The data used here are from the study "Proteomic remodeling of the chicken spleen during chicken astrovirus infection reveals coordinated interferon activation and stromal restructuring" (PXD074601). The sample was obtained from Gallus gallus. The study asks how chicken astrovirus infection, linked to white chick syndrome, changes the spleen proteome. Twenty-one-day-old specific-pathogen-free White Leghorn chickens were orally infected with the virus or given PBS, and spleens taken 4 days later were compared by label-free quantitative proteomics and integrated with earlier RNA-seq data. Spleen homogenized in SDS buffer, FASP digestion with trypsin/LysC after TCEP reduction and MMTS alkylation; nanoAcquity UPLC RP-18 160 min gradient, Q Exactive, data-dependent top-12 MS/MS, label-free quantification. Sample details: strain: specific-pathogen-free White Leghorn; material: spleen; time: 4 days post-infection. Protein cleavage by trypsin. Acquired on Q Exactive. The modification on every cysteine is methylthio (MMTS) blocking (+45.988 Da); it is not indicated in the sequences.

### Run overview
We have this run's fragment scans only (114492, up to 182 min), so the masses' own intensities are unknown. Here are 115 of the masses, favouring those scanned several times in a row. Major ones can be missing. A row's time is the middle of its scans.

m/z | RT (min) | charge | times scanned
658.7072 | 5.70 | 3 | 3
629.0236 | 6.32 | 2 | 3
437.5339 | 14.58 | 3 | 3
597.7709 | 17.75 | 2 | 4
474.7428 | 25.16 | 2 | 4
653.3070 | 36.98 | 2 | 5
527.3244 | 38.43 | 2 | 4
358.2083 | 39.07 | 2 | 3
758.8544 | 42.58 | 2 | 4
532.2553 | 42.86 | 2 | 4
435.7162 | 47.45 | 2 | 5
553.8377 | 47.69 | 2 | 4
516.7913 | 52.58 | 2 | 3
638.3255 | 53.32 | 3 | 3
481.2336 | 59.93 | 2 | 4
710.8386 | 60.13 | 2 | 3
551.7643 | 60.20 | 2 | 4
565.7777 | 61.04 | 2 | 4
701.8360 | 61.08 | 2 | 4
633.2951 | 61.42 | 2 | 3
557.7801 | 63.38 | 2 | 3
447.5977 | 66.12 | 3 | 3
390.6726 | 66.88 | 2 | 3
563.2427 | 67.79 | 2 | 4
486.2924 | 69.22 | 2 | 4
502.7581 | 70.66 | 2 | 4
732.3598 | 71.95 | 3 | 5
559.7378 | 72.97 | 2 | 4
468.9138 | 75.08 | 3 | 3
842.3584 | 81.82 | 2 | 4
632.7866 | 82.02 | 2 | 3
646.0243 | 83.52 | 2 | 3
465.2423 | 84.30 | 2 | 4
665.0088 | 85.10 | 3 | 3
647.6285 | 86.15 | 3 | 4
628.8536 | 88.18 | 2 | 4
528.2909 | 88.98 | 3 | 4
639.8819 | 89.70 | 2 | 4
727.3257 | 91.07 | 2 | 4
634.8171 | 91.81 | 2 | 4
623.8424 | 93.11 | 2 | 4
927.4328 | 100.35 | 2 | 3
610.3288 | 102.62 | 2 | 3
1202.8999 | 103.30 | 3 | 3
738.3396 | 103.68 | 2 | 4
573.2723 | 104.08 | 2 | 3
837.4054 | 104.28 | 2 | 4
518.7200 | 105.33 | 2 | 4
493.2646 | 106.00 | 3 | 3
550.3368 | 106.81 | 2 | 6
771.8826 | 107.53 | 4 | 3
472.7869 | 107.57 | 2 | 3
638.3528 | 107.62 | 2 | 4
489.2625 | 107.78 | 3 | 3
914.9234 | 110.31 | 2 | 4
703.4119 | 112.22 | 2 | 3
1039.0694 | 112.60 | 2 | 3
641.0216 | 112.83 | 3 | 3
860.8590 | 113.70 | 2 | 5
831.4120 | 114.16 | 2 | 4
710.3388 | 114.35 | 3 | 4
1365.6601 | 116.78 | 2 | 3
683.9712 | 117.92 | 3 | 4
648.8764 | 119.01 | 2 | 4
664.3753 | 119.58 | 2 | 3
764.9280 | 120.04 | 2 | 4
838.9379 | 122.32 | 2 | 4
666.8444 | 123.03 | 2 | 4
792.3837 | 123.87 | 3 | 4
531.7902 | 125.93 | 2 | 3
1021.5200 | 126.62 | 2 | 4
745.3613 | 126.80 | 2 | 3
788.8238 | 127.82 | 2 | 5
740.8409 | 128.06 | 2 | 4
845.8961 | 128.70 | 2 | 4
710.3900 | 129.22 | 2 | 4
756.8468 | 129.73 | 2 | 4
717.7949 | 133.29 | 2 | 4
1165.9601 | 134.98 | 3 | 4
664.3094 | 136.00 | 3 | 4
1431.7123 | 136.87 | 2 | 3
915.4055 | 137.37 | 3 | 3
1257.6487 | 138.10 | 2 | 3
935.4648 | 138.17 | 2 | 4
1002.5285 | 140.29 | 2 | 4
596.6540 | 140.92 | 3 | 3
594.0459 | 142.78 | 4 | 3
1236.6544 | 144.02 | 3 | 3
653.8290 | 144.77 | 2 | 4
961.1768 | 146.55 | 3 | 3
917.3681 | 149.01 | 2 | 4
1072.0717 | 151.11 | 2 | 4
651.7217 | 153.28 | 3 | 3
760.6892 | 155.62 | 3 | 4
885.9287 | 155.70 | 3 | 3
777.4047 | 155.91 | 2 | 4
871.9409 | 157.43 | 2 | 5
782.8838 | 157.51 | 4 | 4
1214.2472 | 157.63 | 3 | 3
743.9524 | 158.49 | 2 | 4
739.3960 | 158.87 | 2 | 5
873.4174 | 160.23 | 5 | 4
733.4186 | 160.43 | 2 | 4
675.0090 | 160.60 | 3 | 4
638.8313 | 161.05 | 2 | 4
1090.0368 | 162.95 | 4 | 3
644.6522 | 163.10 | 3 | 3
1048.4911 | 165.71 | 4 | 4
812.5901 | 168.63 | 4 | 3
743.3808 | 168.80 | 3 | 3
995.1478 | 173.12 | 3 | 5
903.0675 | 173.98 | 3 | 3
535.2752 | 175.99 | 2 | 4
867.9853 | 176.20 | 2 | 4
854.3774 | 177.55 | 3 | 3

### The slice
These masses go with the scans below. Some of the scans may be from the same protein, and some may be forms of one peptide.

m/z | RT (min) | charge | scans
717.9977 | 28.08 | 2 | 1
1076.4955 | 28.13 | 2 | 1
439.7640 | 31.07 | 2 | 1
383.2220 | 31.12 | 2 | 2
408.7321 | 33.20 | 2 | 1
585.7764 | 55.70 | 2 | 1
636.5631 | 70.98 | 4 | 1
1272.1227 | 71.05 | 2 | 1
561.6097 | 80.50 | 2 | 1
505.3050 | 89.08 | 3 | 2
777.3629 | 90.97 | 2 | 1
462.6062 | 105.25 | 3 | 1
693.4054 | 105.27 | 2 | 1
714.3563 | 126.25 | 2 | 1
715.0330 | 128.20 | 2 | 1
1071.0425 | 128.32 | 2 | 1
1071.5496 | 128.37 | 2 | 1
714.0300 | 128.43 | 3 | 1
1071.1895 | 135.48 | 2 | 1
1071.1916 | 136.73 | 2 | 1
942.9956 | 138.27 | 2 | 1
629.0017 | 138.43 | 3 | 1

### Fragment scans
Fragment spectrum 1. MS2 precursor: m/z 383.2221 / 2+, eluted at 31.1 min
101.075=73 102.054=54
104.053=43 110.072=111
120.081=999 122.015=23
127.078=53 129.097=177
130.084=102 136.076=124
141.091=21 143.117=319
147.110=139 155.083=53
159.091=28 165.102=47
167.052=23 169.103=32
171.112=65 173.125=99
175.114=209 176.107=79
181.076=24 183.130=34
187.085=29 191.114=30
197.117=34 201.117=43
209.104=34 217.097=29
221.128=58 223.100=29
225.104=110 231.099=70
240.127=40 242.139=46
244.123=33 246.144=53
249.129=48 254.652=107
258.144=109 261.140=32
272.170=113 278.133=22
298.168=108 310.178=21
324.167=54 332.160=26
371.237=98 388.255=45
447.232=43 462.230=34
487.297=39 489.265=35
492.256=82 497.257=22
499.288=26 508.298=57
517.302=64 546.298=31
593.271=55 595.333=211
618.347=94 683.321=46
Peptide: AVSHVPR
Confidence: fair
From: Transketolase (TKT, F1P1A5), if the peptide is right
Fragment annotation: 143.117 (a2); 595.333 (y5); 272.170 (y2); 110.072 (immonium H); 258.144 (b3); 298.168 (y5^2+); 254.652 (y4^2+); 371.237 (y3); 171.112 (b2); 508.298 (y4); 324.167 (int(VSH))

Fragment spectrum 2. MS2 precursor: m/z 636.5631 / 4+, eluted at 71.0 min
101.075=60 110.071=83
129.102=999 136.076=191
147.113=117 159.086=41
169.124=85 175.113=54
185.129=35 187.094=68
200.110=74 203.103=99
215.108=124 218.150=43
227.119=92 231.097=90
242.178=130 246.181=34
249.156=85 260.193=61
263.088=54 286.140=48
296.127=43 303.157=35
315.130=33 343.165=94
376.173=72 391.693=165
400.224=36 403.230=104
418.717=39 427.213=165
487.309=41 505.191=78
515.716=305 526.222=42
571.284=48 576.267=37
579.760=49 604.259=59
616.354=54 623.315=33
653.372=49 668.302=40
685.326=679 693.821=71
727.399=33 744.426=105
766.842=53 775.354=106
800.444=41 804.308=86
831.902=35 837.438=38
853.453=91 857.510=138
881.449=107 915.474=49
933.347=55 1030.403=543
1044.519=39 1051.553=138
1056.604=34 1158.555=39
Peptide: TSRPENPVIYNNNEDFHIGQAK
Confidence: firm
From: Transketolase (TKT, F1P1A5)
Fragment annotation: 129.102 (y1-H2O); 685.326 (b6); 136.076 (immonium Y); 391.693 (b7^2+); 147.113 (y1); 881.449 (b8); 775.354 (y13^2+); 403.230 (y4); 343.165 (b6^2+); 853.453 (a8); 110.071 (immonium H); 693.821 (y12^2+); 766.842 (y13-NH3^2+); 653.372 (y6); 915.474 (y8); 571.284 (b5); 218.150 (y2); 800.444 (y7); 668.302 (b6-NH3); 1158.555 (y10); 1044.519 (y9); 831.902 (y14^2+)
Probably co-isolated: VDAQLQELQVK/2 at m/z 635.85, with 246.181 (y2); 286.140 (b3); 744.426 (y6); 857.510 (y7); 1056.604 (y9)

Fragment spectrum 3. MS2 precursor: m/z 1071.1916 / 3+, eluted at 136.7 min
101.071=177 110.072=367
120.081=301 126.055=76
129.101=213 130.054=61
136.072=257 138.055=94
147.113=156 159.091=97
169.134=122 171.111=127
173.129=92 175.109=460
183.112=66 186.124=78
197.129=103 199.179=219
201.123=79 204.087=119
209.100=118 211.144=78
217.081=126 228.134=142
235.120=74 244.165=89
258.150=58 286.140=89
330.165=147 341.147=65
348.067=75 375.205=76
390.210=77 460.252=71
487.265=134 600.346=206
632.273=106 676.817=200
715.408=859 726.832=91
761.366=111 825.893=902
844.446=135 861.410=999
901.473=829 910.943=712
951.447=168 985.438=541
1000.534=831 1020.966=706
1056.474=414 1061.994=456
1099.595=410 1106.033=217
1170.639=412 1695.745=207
Peptide: IITVEDHYHEGGIGEAVCAAVVGEPGVTVSR at M+1
Confidence: good
From: Transketolase (TKT, F1P1A5)
Fragment annotation: 861.410 (b16^2+); 825.893 (b15^2+); 715.408 (y7); 1000.534 (y10); 901.473 (y9); 910.943 (b17^2+); 1020.966 (b19^2+); 985.438 (b18^2+); 1056.474 (b20^2+); 1170.639 (y12); 1099.595 (y11); 110.072 (immonium H); 199.179 (a2); 1106.033 (b21^2+); 600.346 (y6-H2O); 330.165 (int(TVE)); 228.134 (int(GGI)); 844.446 (y8); 171.111 (int(GI)); 761.366 (b14^2+); 173.129 (int(TV-CO)); 286.140 (int(VGE)); 201.123 (int(TV)); 183.112 (int(TV-H2O)); 341.147 (int(GEPG))

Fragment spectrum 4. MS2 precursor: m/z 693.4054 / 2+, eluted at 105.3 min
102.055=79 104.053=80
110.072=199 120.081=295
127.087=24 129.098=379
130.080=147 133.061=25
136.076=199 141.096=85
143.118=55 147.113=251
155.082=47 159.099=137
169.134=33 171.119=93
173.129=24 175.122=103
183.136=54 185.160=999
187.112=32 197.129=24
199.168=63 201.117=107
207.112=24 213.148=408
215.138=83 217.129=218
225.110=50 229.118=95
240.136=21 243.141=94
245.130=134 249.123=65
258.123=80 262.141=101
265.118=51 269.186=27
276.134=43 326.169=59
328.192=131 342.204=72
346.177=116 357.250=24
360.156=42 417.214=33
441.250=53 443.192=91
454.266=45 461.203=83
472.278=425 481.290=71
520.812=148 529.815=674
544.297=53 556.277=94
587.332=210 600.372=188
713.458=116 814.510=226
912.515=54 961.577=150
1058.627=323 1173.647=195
Peptide: VIDPFTIKPLDK
Confidence: firm
From: Transketolase (TKT, F1P1A5)
Fragment annotation: 529.815 (y9^2+); 472.278 (y4); 1058.627 (y9); 120.081 (immonium F); 147.113 (y1); 814.510 (y7); 587.332 (y10^2+); 1173.647 (y10); 600.372 (y5); 961.577 (y8); 520.812 (y9-H2O^2+); 245.130 (int(PF)); 328.192 (b3); 346.177 (int(PFT)); 713.458 (y6); 262.141 (y2); 229.118 (int(ID)); 215.138 (int(TI)); 461.203 (int(DPFT)); 481.290 (y8^2+); 249.123 (int(FT)); 326.169 (int(IDP)); 454.266 (y4-H2O); 360.156 (int(DPF)); 197.129 (int(TI-H2O))

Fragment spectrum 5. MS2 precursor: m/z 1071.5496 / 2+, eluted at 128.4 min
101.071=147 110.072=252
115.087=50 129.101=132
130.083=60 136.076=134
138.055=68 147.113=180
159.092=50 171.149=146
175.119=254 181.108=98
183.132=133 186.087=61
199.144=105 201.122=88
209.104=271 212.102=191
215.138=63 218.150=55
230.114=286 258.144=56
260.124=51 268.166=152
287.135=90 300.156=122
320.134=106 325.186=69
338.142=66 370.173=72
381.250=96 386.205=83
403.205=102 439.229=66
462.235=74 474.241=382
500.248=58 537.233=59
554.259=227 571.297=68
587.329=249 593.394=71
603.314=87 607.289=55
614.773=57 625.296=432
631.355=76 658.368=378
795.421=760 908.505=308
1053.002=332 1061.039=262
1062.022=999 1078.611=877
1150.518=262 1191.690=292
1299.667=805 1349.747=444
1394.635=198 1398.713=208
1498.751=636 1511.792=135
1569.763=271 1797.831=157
Peptide: QTINNACGTIGLIHAIANNR at M+2
Confidence: firm
From: Ubiquitin carboxyl-terminal hydrolase (UCHL3, A0A8V0X8W4)
Fragment annotation: 1062.022 (p-NH3^2+); 1078.611 (y10); 795.421 (y7); 1498.751 (y14); 1349.747 (y13); 625.296 (b6-NH3); 474.241 (y4); 658.368 (y6); 908.505 (y8); 1191.690 (y11); 230.114 (b2); 209.104 (int(HA)); 175.119 (y1); 110.072 (immonium H); 587.329 (y5); 554.259 (b5-NH3); 212.102 (b2-H2O); 101.071 (a1); 403.205 (y3); 181.108 (int(HA-CO)); 325.186 (b3-H2O); 439.229 (b4-H2O); 215.138 (int(TI)); 186.087 (int(NA))

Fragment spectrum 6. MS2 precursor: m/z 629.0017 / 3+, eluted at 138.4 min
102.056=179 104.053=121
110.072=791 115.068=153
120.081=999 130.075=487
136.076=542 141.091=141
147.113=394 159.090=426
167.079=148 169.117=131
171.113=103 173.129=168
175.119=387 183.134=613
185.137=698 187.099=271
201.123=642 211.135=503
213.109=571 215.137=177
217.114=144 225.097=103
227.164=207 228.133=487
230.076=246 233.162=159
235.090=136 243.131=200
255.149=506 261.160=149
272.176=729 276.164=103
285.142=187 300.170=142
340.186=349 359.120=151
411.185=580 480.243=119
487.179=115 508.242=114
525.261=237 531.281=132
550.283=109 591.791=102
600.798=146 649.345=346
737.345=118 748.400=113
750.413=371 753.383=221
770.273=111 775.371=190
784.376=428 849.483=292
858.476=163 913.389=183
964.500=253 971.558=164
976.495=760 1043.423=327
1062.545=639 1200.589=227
Peptide: WLPLEANPDVTNQFLK
Confidence: good
From: Ubiquitin carboxyl-terminal hydrolase (UCHL3, A0A8V0X8W4)
Fragment annotation: 120.081 (immonium F); 272.176 (a2); 159.090 (immonium W); 147.113 (y1); 750.413 (y6); 849.483 (y7); 964.500 (y8); 102.056 (immonium E); 300.170 (b2); 531.281 (y9^2+)

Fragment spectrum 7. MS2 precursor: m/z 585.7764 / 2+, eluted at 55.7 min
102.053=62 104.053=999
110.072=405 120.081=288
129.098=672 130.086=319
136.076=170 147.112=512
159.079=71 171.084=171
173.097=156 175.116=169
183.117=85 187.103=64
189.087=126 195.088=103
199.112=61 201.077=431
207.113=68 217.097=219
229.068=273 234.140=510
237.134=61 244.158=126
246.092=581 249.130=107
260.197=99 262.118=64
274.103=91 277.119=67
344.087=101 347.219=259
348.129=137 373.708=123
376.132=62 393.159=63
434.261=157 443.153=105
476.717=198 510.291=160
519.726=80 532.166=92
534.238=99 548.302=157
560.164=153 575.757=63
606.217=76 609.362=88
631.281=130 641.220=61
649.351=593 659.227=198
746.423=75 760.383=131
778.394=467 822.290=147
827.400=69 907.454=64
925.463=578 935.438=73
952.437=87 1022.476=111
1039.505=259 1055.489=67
Peptide: MNFETNSSLK
Confidence: firm
From: Ubiquitin carboxyl-terminal hydrolase (UCHL3, A0A8V0X8W4)
Fragment annotation: 104.053 (immonium M); 649.351 (y6); 246.092 (b2); 925.463 (y8); 147.112 (y1); 778.394 (y7); 130.086 (y1-NH3); 120.081 (immonium F); 1039.505 (y9); 434.261 (y4); 548.302 (y5); 760.383 (y7-H2O); 1022.476 (y9-NH3); 260.197 (y2); 606.217 (b5-NH3); 277.119 (int(FE)); 262.118 (int(NF)); 907.454 (y8-H2O); 393.159 (b3); 376.132 (b3-NH3)
Probably co-isolated: TDGCHVYLSK/2 at m/z 584.76, with 274.103 (b3); 510.291 (y4); 609.362 (y5); 659.227 (b6); 746.423 (y6); 822.290 (b7); 952.437 (y8)

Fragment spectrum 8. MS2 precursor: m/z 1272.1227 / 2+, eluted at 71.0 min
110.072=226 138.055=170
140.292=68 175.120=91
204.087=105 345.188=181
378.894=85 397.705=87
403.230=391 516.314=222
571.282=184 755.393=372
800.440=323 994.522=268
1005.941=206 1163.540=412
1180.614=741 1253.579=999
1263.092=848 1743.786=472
The same neutral mass as scan 2, in a different charge state and at about the same time. Recurring here: scan 2's b5, y4 and y7.
Peptide: TSRPENPVIYNNNEDFHIGQAK
Confidence: good
From: Transketolase (TKT, F1P1A5)
Fragment annotation: 1263.092 (p-H2O^2+); 1743.786 (b15); 1163.540 (b20^2+); 403.230 (y4); 800.440 (y7); 994.522 (b9); 110.072 (immonium H); 516.314 (y5); 1005.941 (b17-NH3^2+); 571.282 (b5); 345.188 (b3)

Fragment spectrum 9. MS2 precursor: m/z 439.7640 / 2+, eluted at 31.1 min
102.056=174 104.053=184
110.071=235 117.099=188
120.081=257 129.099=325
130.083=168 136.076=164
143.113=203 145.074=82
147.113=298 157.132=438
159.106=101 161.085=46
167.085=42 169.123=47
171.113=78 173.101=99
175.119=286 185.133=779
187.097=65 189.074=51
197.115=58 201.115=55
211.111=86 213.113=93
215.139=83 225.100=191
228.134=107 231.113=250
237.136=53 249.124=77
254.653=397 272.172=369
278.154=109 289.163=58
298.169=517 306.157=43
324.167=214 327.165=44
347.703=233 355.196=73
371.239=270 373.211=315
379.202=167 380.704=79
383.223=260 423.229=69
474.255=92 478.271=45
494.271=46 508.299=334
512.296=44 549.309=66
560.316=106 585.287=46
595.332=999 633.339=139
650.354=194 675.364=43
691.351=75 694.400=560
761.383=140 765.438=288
Peptide: LAVSHVPR
Confidence: firm
From: Transketolase (TKT, F1P1A5)
Fragment annotation: 595.332 (y5); 694.400 (y6); 298.169 (y5^2+); 157.132 (a2); 254.653 (y4^2+); 272.172 (y2); 508.299 (y4); 765.438 (y7); 175.119 (y1); 371.239 (y3); 383.223 (y7^2+); 110.071 (immonium H); 347.703 (y6^2+); 324.167 (int(VSH)); 225.100 (int(SH)); 171.113 (int(AV)); 289.163 (y5-H2O^2+); 237.136 (int(HV)); 306.157 (int(VSH-H2O))

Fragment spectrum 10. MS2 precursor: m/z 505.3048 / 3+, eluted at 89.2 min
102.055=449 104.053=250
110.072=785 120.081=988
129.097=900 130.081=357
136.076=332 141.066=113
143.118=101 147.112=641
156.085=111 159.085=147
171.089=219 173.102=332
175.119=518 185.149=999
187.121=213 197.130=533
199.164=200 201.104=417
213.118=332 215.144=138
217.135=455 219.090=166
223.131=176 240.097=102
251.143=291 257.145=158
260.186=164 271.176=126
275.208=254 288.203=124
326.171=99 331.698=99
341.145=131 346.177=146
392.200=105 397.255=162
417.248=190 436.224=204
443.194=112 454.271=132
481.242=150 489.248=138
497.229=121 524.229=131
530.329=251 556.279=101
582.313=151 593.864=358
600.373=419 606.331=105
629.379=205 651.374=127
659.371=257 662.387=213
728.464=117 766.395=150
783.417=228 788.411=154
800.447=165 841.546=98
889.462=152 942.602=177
Relative to scan 4, the neutral mass is about 128.10 Da heavier. The peaks in common include that scan's y1. Moved by the same mass, divided by the ion's charge: scan 4's y4 to 600.373 (y5 here), y5 to 728.464 (y6 here), y6 to 841.546 (y7 here), y7 to 942.602 (y8 here), y9^2+ to 593.864 (y10^2+ here).
Peptide: VIDPFTIKPLDKK
Confidence: firm
From: Transketolase (TKT, F1P1A5)
Fragment annotation: 120.081 (immonium F); 147.112 (y1); 600.373 (y5); 593.864 (y10^2+); 275.208 (y2); 942.602 (y8); 651.374 (y11^2+); 728.464 (y6); 841.546 (y7)

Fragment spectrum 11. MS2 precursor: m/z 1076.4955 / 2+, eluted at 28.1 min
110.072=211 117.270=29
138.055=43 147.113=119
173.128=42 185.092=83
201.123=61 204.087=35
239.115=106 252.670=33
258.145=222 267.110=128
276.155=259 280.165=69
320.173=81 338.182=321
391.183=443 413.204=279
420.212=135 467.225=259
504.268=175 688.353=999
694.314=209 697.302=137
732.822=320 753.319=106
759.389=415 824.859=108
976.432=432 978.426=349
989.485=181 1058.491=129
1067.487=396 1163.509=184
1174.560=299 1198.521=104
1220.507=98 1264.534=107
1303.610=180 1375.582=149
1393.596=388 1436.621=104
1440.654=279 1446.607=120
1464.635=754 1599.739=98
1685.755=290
Peptide: VTHESSAHEGQTEAPSIDEK
Confidence: firm
From: a variant or close relative of Ubiquitin carboxyl-terminal hydrolase (UCHL3, A0A8V0X8W4)
Fragment annotation: 688.353 (y6); 1464.635 (b14); 391.183 (y3); 976.432 (y18^2+); 759.389 (y7); 1067.487 (p-H2O^2+); 1393.596 (b13); 978.426 (b9); 338.182 (b3); 732.822 (b14^2+); 1174.560 (y11); 1685.755 (y16); 413.204 (int(PSID)); 1440.654 (y13); 276.155 (y2); 467.225 (b4); 258.145 (y2-H2O); 110.072 (immonium H); 694.314 (b7-H2O); 1163.509 (b11); 989.485 (y9); 1303.610 (y12); 504.268 (y4); 1375.582 (b13-H2O); 697.302 (b13^2+); 267.110 (int(HE)); 147.113 (y1); 824.859 (b16^2+); 239.115 (int(TH)); 185.092 (int(PS)); 320.173 (b3-H2O); 201.123 (b2); 173.128 (a2)

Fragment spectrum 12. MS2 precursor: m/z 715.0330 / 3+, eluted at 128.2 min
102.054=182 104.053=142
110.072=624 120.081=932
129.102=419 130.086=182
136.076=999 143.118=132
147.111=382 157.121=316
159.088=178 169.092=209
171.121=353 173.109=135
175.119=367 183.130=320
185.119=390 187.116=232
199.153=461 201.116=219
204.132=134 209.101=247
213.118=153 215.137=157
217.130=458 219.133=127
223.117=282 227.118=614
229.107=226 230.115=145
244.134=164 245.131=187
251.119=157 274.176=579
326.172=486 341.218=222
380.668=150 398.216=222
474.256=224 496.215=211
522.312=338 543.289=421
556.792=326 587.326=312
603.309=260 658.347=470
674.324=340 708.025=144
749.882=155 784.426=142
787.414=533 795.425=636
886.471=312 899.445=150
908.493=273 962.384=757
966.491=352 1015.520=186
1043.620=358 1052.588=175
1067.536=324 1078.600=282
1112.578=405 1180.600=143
Peptide: QTINNACGTIGLIHAIANNR at M+3
Confidence: good
From: Ubiquitin carboxyl-terminal hydrolase (UCHL3, A0A8V0X8W4)
Fragment annotation: 795.425 (y7); 110.072 (immonium H); 326.172 (b3-NH3); 175.119 (y1); 587.326 (y5); 1078.600 (y10); 908.493 (y8); 229.107 (y4-NH3^2+); 398.216 (y7^2+); 749.882 (y14^2+); 899.445 (y17^2+); 230.115 (b2); 708.025 (p-H2O^3+)

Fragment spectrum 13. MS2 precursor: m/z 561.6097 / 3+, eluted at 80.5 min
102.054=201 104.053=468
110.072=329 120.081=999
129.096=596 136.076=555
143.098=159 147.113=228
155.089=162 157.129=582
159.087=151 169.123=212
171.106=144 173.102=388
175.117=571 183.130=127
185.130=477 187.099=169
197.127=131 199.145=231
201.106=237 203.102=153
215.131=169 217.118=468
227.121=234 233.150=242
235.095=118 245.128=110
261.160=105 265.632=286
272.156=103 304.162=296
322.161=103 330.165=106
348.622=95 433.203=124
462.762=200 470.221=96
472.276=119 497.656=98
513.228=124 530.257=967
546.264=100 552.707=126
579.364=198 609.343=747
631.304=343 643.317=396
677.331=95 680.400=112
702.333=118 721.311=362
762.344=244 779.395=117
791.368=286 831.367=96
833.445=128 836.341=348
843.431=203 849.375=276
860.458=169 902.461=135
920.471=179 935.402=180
Peptide: KFLEDSLSMTPEER at M+1
Confidence: firm
From: Ubiquitin carboxyl-terminal hydrolase (UCHL3, A0A8V0X8W4)
Fragment annotation: 120.081 (immonium F); 530.257 (y4); 175.117 (y1); 104.053 (immonium M); 631.304 (y5); 304.162 (y2); 265.632 (y4^2+); 849.375 (y7); 762.344 (y6); 102.054 (immonium E); 920.471 (b8); 902.461 (b8-H2O); 833.445 (b7); 433.203 (y3); 513.228 (y4-NH3); 831.367 (y7-H2O)

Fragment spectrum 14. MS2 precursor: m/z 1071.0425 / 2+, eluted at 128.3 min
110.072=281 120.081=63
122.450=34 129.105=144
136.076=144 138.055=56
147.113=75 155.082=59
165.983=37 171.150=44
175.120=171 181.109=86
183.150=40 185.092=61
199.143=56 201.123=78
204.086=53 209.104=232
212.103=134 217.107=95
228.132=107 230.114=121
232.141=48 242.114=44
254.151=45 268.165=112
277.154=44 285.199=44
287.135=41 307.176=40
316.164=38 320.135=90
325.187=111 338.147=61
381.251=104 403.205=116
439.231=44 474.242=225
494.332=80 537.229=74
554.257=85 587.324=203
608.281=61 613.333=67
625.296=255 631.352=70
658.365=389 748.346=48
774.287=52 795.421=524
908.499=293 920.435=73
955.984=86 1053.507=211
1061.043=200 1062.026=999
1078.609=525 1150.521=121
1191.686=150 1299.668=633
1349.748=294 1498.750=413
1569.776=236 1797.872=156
Peptide: QTINNACGTIGLIHAIANNR at M+1
Confidence: firm
From: Ubiquitin carboxyl-terminal hydrolase (UCHL3, A0A8V0X8W4)
Fragment annotation: 1062.026 (p-NH3^2+); 1078.609 (y10); 795.421 (y7); 1498.750 (y14); 658.365 (y6); 1349.748 (y13); 908.499 (y8); 110.072 (immonium H); 625.296 (b6-NH3); 1569.776 (y15); 209.104 (int(HA)); 474.242 (y4); 587.324 (y5); 175.120 (y1); 1797.872 (y17); 1191.686 (y11); 212.103 (b2-H2O); 230.114 (b2); 403.205 (y3); 325.187 (b3-H2O); 228.132 (int(IN)); 181.109 (int(HA-CO)); 955.984 (y18^2+); 554.257 (b5-NH3); 774.287 (b7-NH3); 439.231 (b4-H2O)

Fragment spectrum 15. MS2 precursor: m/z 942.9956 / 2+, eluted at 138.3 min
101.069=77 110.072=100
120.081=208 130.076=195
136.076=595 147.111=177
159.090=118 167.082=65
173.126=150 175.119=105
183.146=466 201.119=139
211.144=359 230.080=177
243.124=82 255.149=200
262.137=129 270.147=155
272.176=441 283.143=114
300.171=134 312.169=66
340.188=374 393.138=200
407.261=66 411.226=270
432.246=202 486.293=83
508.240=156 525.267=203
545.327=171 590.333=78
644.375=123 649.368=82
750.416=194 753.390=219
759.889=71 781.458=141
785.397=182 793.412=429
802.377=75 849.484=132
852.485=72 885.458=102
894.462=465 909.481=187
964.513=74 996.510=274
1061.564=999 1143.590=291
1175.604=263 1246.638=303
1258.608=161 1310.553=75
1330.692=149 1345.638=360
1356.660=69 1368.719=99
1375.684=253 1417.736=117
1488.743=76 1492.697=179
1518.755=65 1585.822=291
Same neutral mass as scan 6, at another charge and at about the same time. Recurring here: that scan's b2, y1, y6, y7 and y8.
Peptide: WLPLEANPDVTNQFLK
Confidence: firm
From: Ubiquitin carboxyl-terminal hydrolase (UCHL3, A0A8V0X8W4)
Fragment annotation: 1061.564 (y9); 272.176 (a2); 793.412 (y14^2+); 340.188 (int(PLE)); 1246.638 (y11); 1585.822 (y14); 411.226 (int(PLEA)); 1175.604 (y10); 1375.684 (y12); 120.081 (immonium F); 525.267 (int(PLEAN)); 750.416 (y6); 147.111 (y1); 300.171 (b2); 849.484 (y7); 159.090 (immonium W); 649.368 (y5); 964.513 (y8); 407.261 (y3)

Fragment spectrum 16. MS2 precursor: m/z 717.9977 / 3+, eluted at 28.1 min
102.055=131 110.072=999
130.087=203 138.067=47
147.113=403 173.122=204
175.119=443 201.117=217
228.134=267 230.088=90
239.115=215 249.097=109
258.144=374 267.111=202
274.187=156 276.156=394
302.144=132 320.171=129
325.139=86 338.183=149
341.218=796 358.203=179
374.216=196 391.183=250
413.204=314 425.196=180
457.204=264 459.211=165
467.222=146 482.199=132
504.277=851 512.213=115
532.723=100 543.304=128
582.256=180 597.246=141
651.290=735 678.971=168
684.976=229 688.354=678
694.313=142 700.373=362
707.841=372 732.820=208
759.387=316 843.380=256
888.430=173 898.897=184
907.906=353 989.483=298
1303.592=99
Same neutral mass as scan 11, at another charge and at about the same time. Recurring here: scan 11's b14^2+, y1, y2, y3, y6, y7, y9 and y12.
Peptide: VTHESSAHEGQTEAPSIDEK
Confidence: firm
From: a variant or close relative of Ubiquitin carboxyl-terminal hydrolase (UCHL3, A0A8V0X8W4)
Fragment annotation: 110.072 (immonium H); 651.290 (y18^3+); 688.354 (y6); 147.113 (y1); 276.156 (y2); 258.144 (y2-H2O); 907.906 (y17^2+); 759.387 (y7); 413.204 (int(PSID)); 989.483 (y9); 843.380 (y16^2+); 391.183 (y3); 684.976 (y19^3+); 239.115 (int(TH)); 732.820 (b14^2+); 130.087 (y1-NH3); 267.111 (int(HE)); 898.897 (y17-H2O^2+); 425.196 (b8^2+); 582.256 (b11^2+); 888.430 (y8); 338.183 (b3); 467.222 (b4); 694.313 (b7-H2O); 102.055 (immonium E); 320.171 (b3-H2O); 249.097 (int(HE-H2O)); 1303.592 (y12)

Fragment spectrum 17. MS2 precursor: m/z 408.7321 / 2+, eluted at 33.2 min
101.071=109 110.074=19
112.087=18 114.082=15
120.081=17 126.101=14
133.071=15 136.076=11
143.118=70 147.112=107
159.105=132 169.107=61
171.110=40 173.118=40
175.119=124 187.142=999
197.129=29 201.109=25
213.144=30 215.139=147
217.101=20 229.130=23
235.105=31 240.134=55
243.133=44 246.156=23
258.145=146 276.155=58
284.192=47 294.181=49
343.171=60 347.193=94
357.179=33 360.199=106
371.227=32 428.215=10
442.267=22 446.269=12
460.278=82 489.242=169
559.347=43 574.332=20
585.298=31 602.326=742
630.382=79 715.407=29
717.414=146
Peptide: TILENAR
Confidence: firm
From: Transketolase (TKT, F1P1A5)
Fragment annotation: 187.142 (a2); 602.326 (y5); 489.242 (y4); 215.139 (b2); 175.119 (y1); 360.199 (y3); 343.171 (y3-NH3); 243.133 (int(LE)); 357.179 (int(LEN)); 585.298 (y5-NH3); 715.407 (y6); 197.129 (b2-H2O); 246.156 (y2); 229.130 (y2-NH3); 112.087 (immonium R-NH3); 428.215 (int(LENA))

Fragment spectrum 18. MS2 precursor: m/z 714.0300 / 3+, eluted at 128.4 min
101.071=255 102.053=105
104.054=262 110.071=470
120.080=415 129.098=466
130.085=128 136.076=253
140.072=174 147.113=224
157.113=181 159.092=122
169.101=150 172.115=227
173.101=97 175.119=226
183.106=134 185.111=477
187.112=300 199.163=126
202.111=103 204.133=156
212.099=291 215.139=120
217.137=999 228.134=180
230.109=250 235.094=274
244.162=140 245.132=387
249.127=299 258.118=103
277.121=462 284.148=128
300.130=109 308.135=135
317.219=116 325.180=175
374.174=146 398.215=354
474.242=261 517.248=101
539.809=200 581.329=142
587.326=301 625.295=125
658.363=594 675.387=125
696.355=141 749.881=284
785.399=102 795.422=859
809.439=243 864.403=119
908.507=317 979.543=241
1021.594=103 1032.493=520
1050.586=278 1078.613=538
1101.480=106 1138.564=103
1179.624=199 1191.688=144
Peptide: QTINNACGTIGLIHAIANNR
Confidence: firm
From: Ubiquitin carboxyl-terminal hydrolase (UCHL3, A0A8V0X8W4)
Fragment annotation: 795.422 (y7); 658.363 (y6); 1078.613 (y10); 110.071 (immonium H); 398.215 (y7^2+); 908.507 (y8); 587.326 (y5); 749.881 (y14^2+); 474.242 (y4); 101.071 (a1); 175.119 (y1); 539.809 (y10^2+); 1191.688 (y11); 675.387 (y13^2+); 625.295 (b6-NH3); 300.130 (int(NNA)); 1101.480 (b11-H2O); 1021.594 (y9); 785.399 (y15^2+)

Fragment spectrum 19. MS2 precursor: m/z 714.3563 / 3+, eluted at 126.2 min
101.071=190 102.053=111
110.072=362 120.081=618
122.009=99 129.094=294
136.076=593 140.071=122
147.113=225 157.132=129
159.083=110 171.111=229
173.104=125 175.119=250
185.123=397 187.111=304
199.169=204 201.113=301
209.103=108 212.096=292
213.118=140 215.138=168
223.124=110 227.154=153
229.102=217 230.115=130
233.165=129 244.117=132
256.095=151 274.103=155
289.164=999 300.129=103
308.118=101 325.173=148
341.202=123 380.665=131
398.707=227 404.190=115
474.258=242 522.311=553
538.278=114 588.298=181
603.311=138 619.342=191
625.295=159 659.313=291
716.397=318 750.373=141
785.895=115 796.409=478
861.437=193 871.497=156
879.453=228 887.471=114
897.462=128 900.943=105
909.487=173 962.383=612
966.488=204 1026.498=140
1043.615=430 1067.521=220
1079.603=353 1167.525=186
Against scan 18, the neutral mass is about 0.98 Da heavier. Recurring here: that scan's y1. Shifted by that mass, divided by the ion's charge: scan 18's y5 to 588.298, y7 to 796.409, y7^2+ to 398.707, y8 to 909.487, y10 to 1079.603.
Peptide: QTINNACGTIGLIHAIAN[Deamidated]NR
Confidence: good
From: Ubiquitin carboxyl-terminal hydrolase (UCHL3, A0A8V0X8W4)
Fragment annotation: 289.164 (y2); 796.409 (y7); 110.072 (immonium H); 1079.603 (y10); 175.119 (y1); 398.707 (y7^2+); 101.071 (a1); 588.298 (y5); 909.487 (y8); 625.295 (b6-NH3); 750.373 (y14^2+); 230.115 (b2); 404.190 (y3); 785.895 (y15^2+); 300.129 (int(NNA))

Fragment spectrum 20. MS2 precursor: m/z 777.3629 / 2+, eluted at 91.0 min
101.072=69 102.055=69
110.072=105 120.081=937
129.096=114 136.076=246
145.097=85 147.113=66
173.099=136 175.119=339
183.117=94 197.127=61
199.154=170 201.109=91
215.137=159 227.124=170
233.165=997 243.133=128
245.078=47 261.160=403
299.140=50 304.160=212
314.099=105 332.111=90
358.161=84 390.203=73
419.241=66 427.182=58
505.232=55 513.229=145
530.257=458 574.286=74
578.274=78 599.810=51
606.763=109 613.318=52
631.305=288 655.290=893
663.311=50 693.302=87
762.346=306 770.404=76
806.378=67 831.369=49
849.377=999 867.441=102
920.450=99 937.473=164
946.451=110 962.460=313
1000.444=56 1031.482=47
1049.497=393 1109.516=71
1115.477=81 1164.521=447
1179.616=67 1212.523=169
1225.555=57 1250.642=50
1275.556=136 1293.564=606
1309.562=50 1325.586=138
Peptide: FLEDSLSMTPEER
Confidence: firm
From: Ubiquitin carboxyl-terminal hydrolase (UCHL3, A0A8V0X8W4)
Fragment annotation: 849.377 (y7); 233.165 (a2); 120.081 (immonium F); 1293.564 (y11); 530.257 (y4); 1164.521 (y10); 261.160 (b2); 1049.497 (y9); 175.119 (y1); 962.460 (y8); 762.346 (y6); 631.305 (y5); 304.160 (y2); 215.137 (int(LE-CO)); 513.229 (y4-NH3); 1275.556 (y11-H2O); 243.133 (int(LE)); 314.099 (int(EDS-H2O)); 332.111 (int(EDS)); 358.161 (int(LED)); 390.203 (b3); 102.055 (immonium E); 505.232 (b4); 831.369 (y7-H2O); 1031.482 (y9-H2O); 245.078 (int(ED))

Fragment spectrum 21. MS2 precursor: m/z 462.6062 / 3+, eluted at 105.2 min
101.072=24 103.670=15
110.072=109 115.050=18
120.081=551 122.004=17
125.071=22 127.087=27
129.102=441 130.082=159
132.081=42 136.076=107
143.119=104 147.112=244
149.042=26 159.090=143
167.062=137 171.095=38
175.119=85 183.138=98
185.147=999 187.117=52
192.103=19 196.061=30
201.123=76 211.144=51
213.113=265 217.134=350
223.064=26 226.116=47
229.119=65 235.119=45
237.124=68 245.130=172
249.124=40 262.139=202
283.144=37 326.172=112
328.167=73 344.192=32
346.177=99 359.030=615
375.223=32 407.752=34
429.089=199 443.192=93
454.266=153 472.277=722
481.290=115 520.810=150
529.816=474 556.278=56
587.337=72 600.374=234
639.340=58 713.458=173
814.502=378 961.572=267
The same neutral mass as scan 4, in a different charge state and at about the same time. Shared peaks include scan 4's y4, y5, y6, y7, y8, y8^2+, y9^2+ and y10^2+.
Peptide: VIDPFTIKPLDK
Confidence: firm
From: Transketolase (TKT, F1P1A5)
Fragment annotation: 472.277 (y4); 120.081 (immonium F); 529.816 (y9^2+); 129.102 (y1-H2O); 814.502 (y7); 217.134 (int(PF-CO)); 961.572 (y8); 147.112 (y1); 600.374 (y5); 262.139 (y2); 713.458 (y6); 245.130 (int(PF)); 454.266 (y4-H2O); 520.810 (y9-H2O^2+); 481.290 (y8^2+); 326.172 (int(IDP)); 346.177 (int(PFT)); 201.123 (int(ID-CO)); 328.167 (int(PFT-H2O)); 587.337 (y10^2+); 229.119 (int(ID)); 211.144 (int(PL)); 249.124 (int(FT)); 407.752 (y7^2+); 375.223 (y3)

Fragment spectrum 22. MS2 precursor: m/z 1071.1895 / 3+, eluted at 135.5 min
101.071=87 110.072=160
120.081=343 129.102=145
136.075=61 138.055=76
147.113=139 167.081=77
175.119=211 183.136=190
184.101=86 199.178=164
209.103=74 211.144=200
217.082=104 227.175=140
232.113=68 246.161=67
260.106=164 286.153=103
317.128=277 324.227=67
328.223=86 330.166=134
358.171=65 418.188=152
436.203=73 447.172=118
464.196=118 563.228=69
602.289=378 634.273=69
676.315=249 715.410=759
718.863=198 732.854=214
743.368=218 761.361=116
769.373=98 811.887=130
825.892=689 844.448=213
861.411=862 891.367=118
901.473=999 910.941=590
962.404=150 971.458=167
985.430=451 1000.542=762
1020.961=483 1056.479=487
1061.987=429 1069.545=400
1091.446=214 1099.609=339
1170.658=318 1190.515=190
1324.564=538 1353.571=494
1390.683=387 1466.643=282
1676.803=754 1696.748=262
Peptide: IITVEDHYHEGGIGEAVCAAVVGEPGVTVSR at M+1
Confidence: firm
From: Transketolase (TKT, F1P1A5)
Fragment annotation: 901.473 (y9); 861.411 (b16^2+); 1000.542 (y10); 715.410 (y7); 825.892 (b15^2+); 910.941 (b17^2+); 1056.479 (b20^2+); 1020.961 (b19^2+); 1390.683 (y14); 1099.609 (y11); 1170.658 (y12); 676.315 (b12^2+); 732.854 (b13^2+); 844.448 (y8); 175.119 (y1); 199.178 (a2); 110.072 (immonium H); 227.175 (b2); 330.166 (int(TVE)); 761.361 (b14^2+); 328.223 (b3); 136.075 (immonium Y)

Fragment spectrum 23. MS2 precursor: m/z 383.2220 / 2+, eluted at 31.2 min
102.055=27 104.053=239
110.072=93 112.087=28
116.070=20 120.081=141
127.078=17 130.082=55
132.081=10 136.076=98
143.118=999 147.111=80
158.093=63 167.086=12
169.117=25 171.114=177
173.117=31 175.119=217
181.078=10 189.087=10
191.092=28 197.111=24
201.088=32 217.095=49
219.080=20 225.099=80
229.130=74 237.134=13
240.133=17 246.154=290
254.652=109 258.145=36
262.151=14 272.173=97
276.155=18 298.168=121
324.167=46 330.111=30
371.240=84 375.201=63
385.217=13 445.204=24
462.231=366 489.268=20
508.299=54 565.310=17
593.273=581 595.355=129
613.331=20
Relative to scan 9, the neutral mass is about 113.08 Da lighter. Recurring here: that scan's y1, y2, y3, y4, y4^2+ and y5^2+.
Peptide: AVSHVPR
Confidence: good
From: Transketolase (TKT, F1P1A5)
Fragment annotation: 143.118 (a2); 175.119 (y1); 171.114 (b2); 298.168 (y5^2+); 254.652 (y4^2+); 272.173 (y2); 110.072 (immonium H); 371.240 (y3); 225.099 (int(SH)); 158.093 (y1-NH3); 508.299 (y4); 324.167 (int(VSH)); 258.145 (b3); 112.087 (immonium R-NH3); 240.133 (b3-H2O); 237.134 (int(HV))

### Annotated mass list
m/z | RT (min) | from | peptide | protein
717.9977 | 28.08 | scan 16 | VTHESSAHEGQTEAPSIDEK | a variant or close relative of UCHL3
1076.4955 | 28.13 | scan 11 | VTHESSAHEGQTEAPSIDEK | a variant or close relative of UCHL3
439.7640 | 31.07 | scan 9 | LAVSHVPR | TKT
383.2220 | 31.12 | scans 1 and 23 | AVSHVPR | TKT
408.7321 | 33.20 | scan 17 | TILENAR | TKT
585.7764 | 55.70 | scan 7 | MNFETNSSLK | UCHL3
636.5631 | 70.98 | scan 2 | TSRPENPVIYNNNEDFHIGQAK | TKT
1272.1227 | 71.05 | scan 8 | TSRPENPVIYNNNEDFHIGQAK | TKT
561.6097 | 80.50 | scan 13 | KFLEDSLSMTPEER at M+1 | UCHL3
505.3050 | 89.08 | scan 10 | VIDPFTIKPLDKK | TKT
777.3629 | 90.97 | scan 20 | FLEDSLSMTPEER | UCHL3
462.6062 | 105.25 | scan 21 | VIDPFTIKPLDK | TKT
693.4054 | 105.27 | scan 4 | VIDPFTIKPLDK | TKT
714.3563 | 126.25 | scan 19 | QTINNACGTIGLIHAIAN[Deamidated]NR | UCHL3
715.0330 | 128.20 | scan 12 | QTINNACGTIGLIHAIANNR at M+3 | UCHL3
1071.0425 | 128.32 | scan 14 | QTINNACGTIGLIHAIANNR at M+1 | UCHL3
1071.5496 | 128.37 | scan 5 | QTINNACGTIGLIHAIANNR at M+2 | UCHL3
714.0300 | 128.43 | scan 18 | QTINNACGTIGLIHAIANNR | UCHL3
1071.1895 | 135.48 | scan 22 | IITVEDHYHEGGIGEAVCAAVVGEPGVTVSR at M+1 | TKT
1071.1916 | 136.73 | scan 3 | IITVEDHYHEGGIGEAVCAAVVGEPGVTVSR at M+1 | TKT
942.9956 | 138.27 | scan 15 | WLPLEANPDVTNQFLK | UCHL3
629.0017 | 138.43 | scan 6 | WLPLEANPDVTNQFLK | UCHL3

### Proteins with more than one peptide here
- Scans 2, 3, 4, 8, 9, 10, 17, 21, 22 and 23: 7 peptides of Transketolase (TKT, F1P1A5). These scans cover residues 472-493, 531-550 and 556-594 of its 627 residues. Scan 1 may belong here too.
- Scans 5, 6, 7, 11, 12, 13, 14, 15, 16, 18, 19 and 20: 6 peptides of Ubiquitin carboxyl-terminal hydrolase (UCHL3, A0A8V0X8W4) or of its close relatives.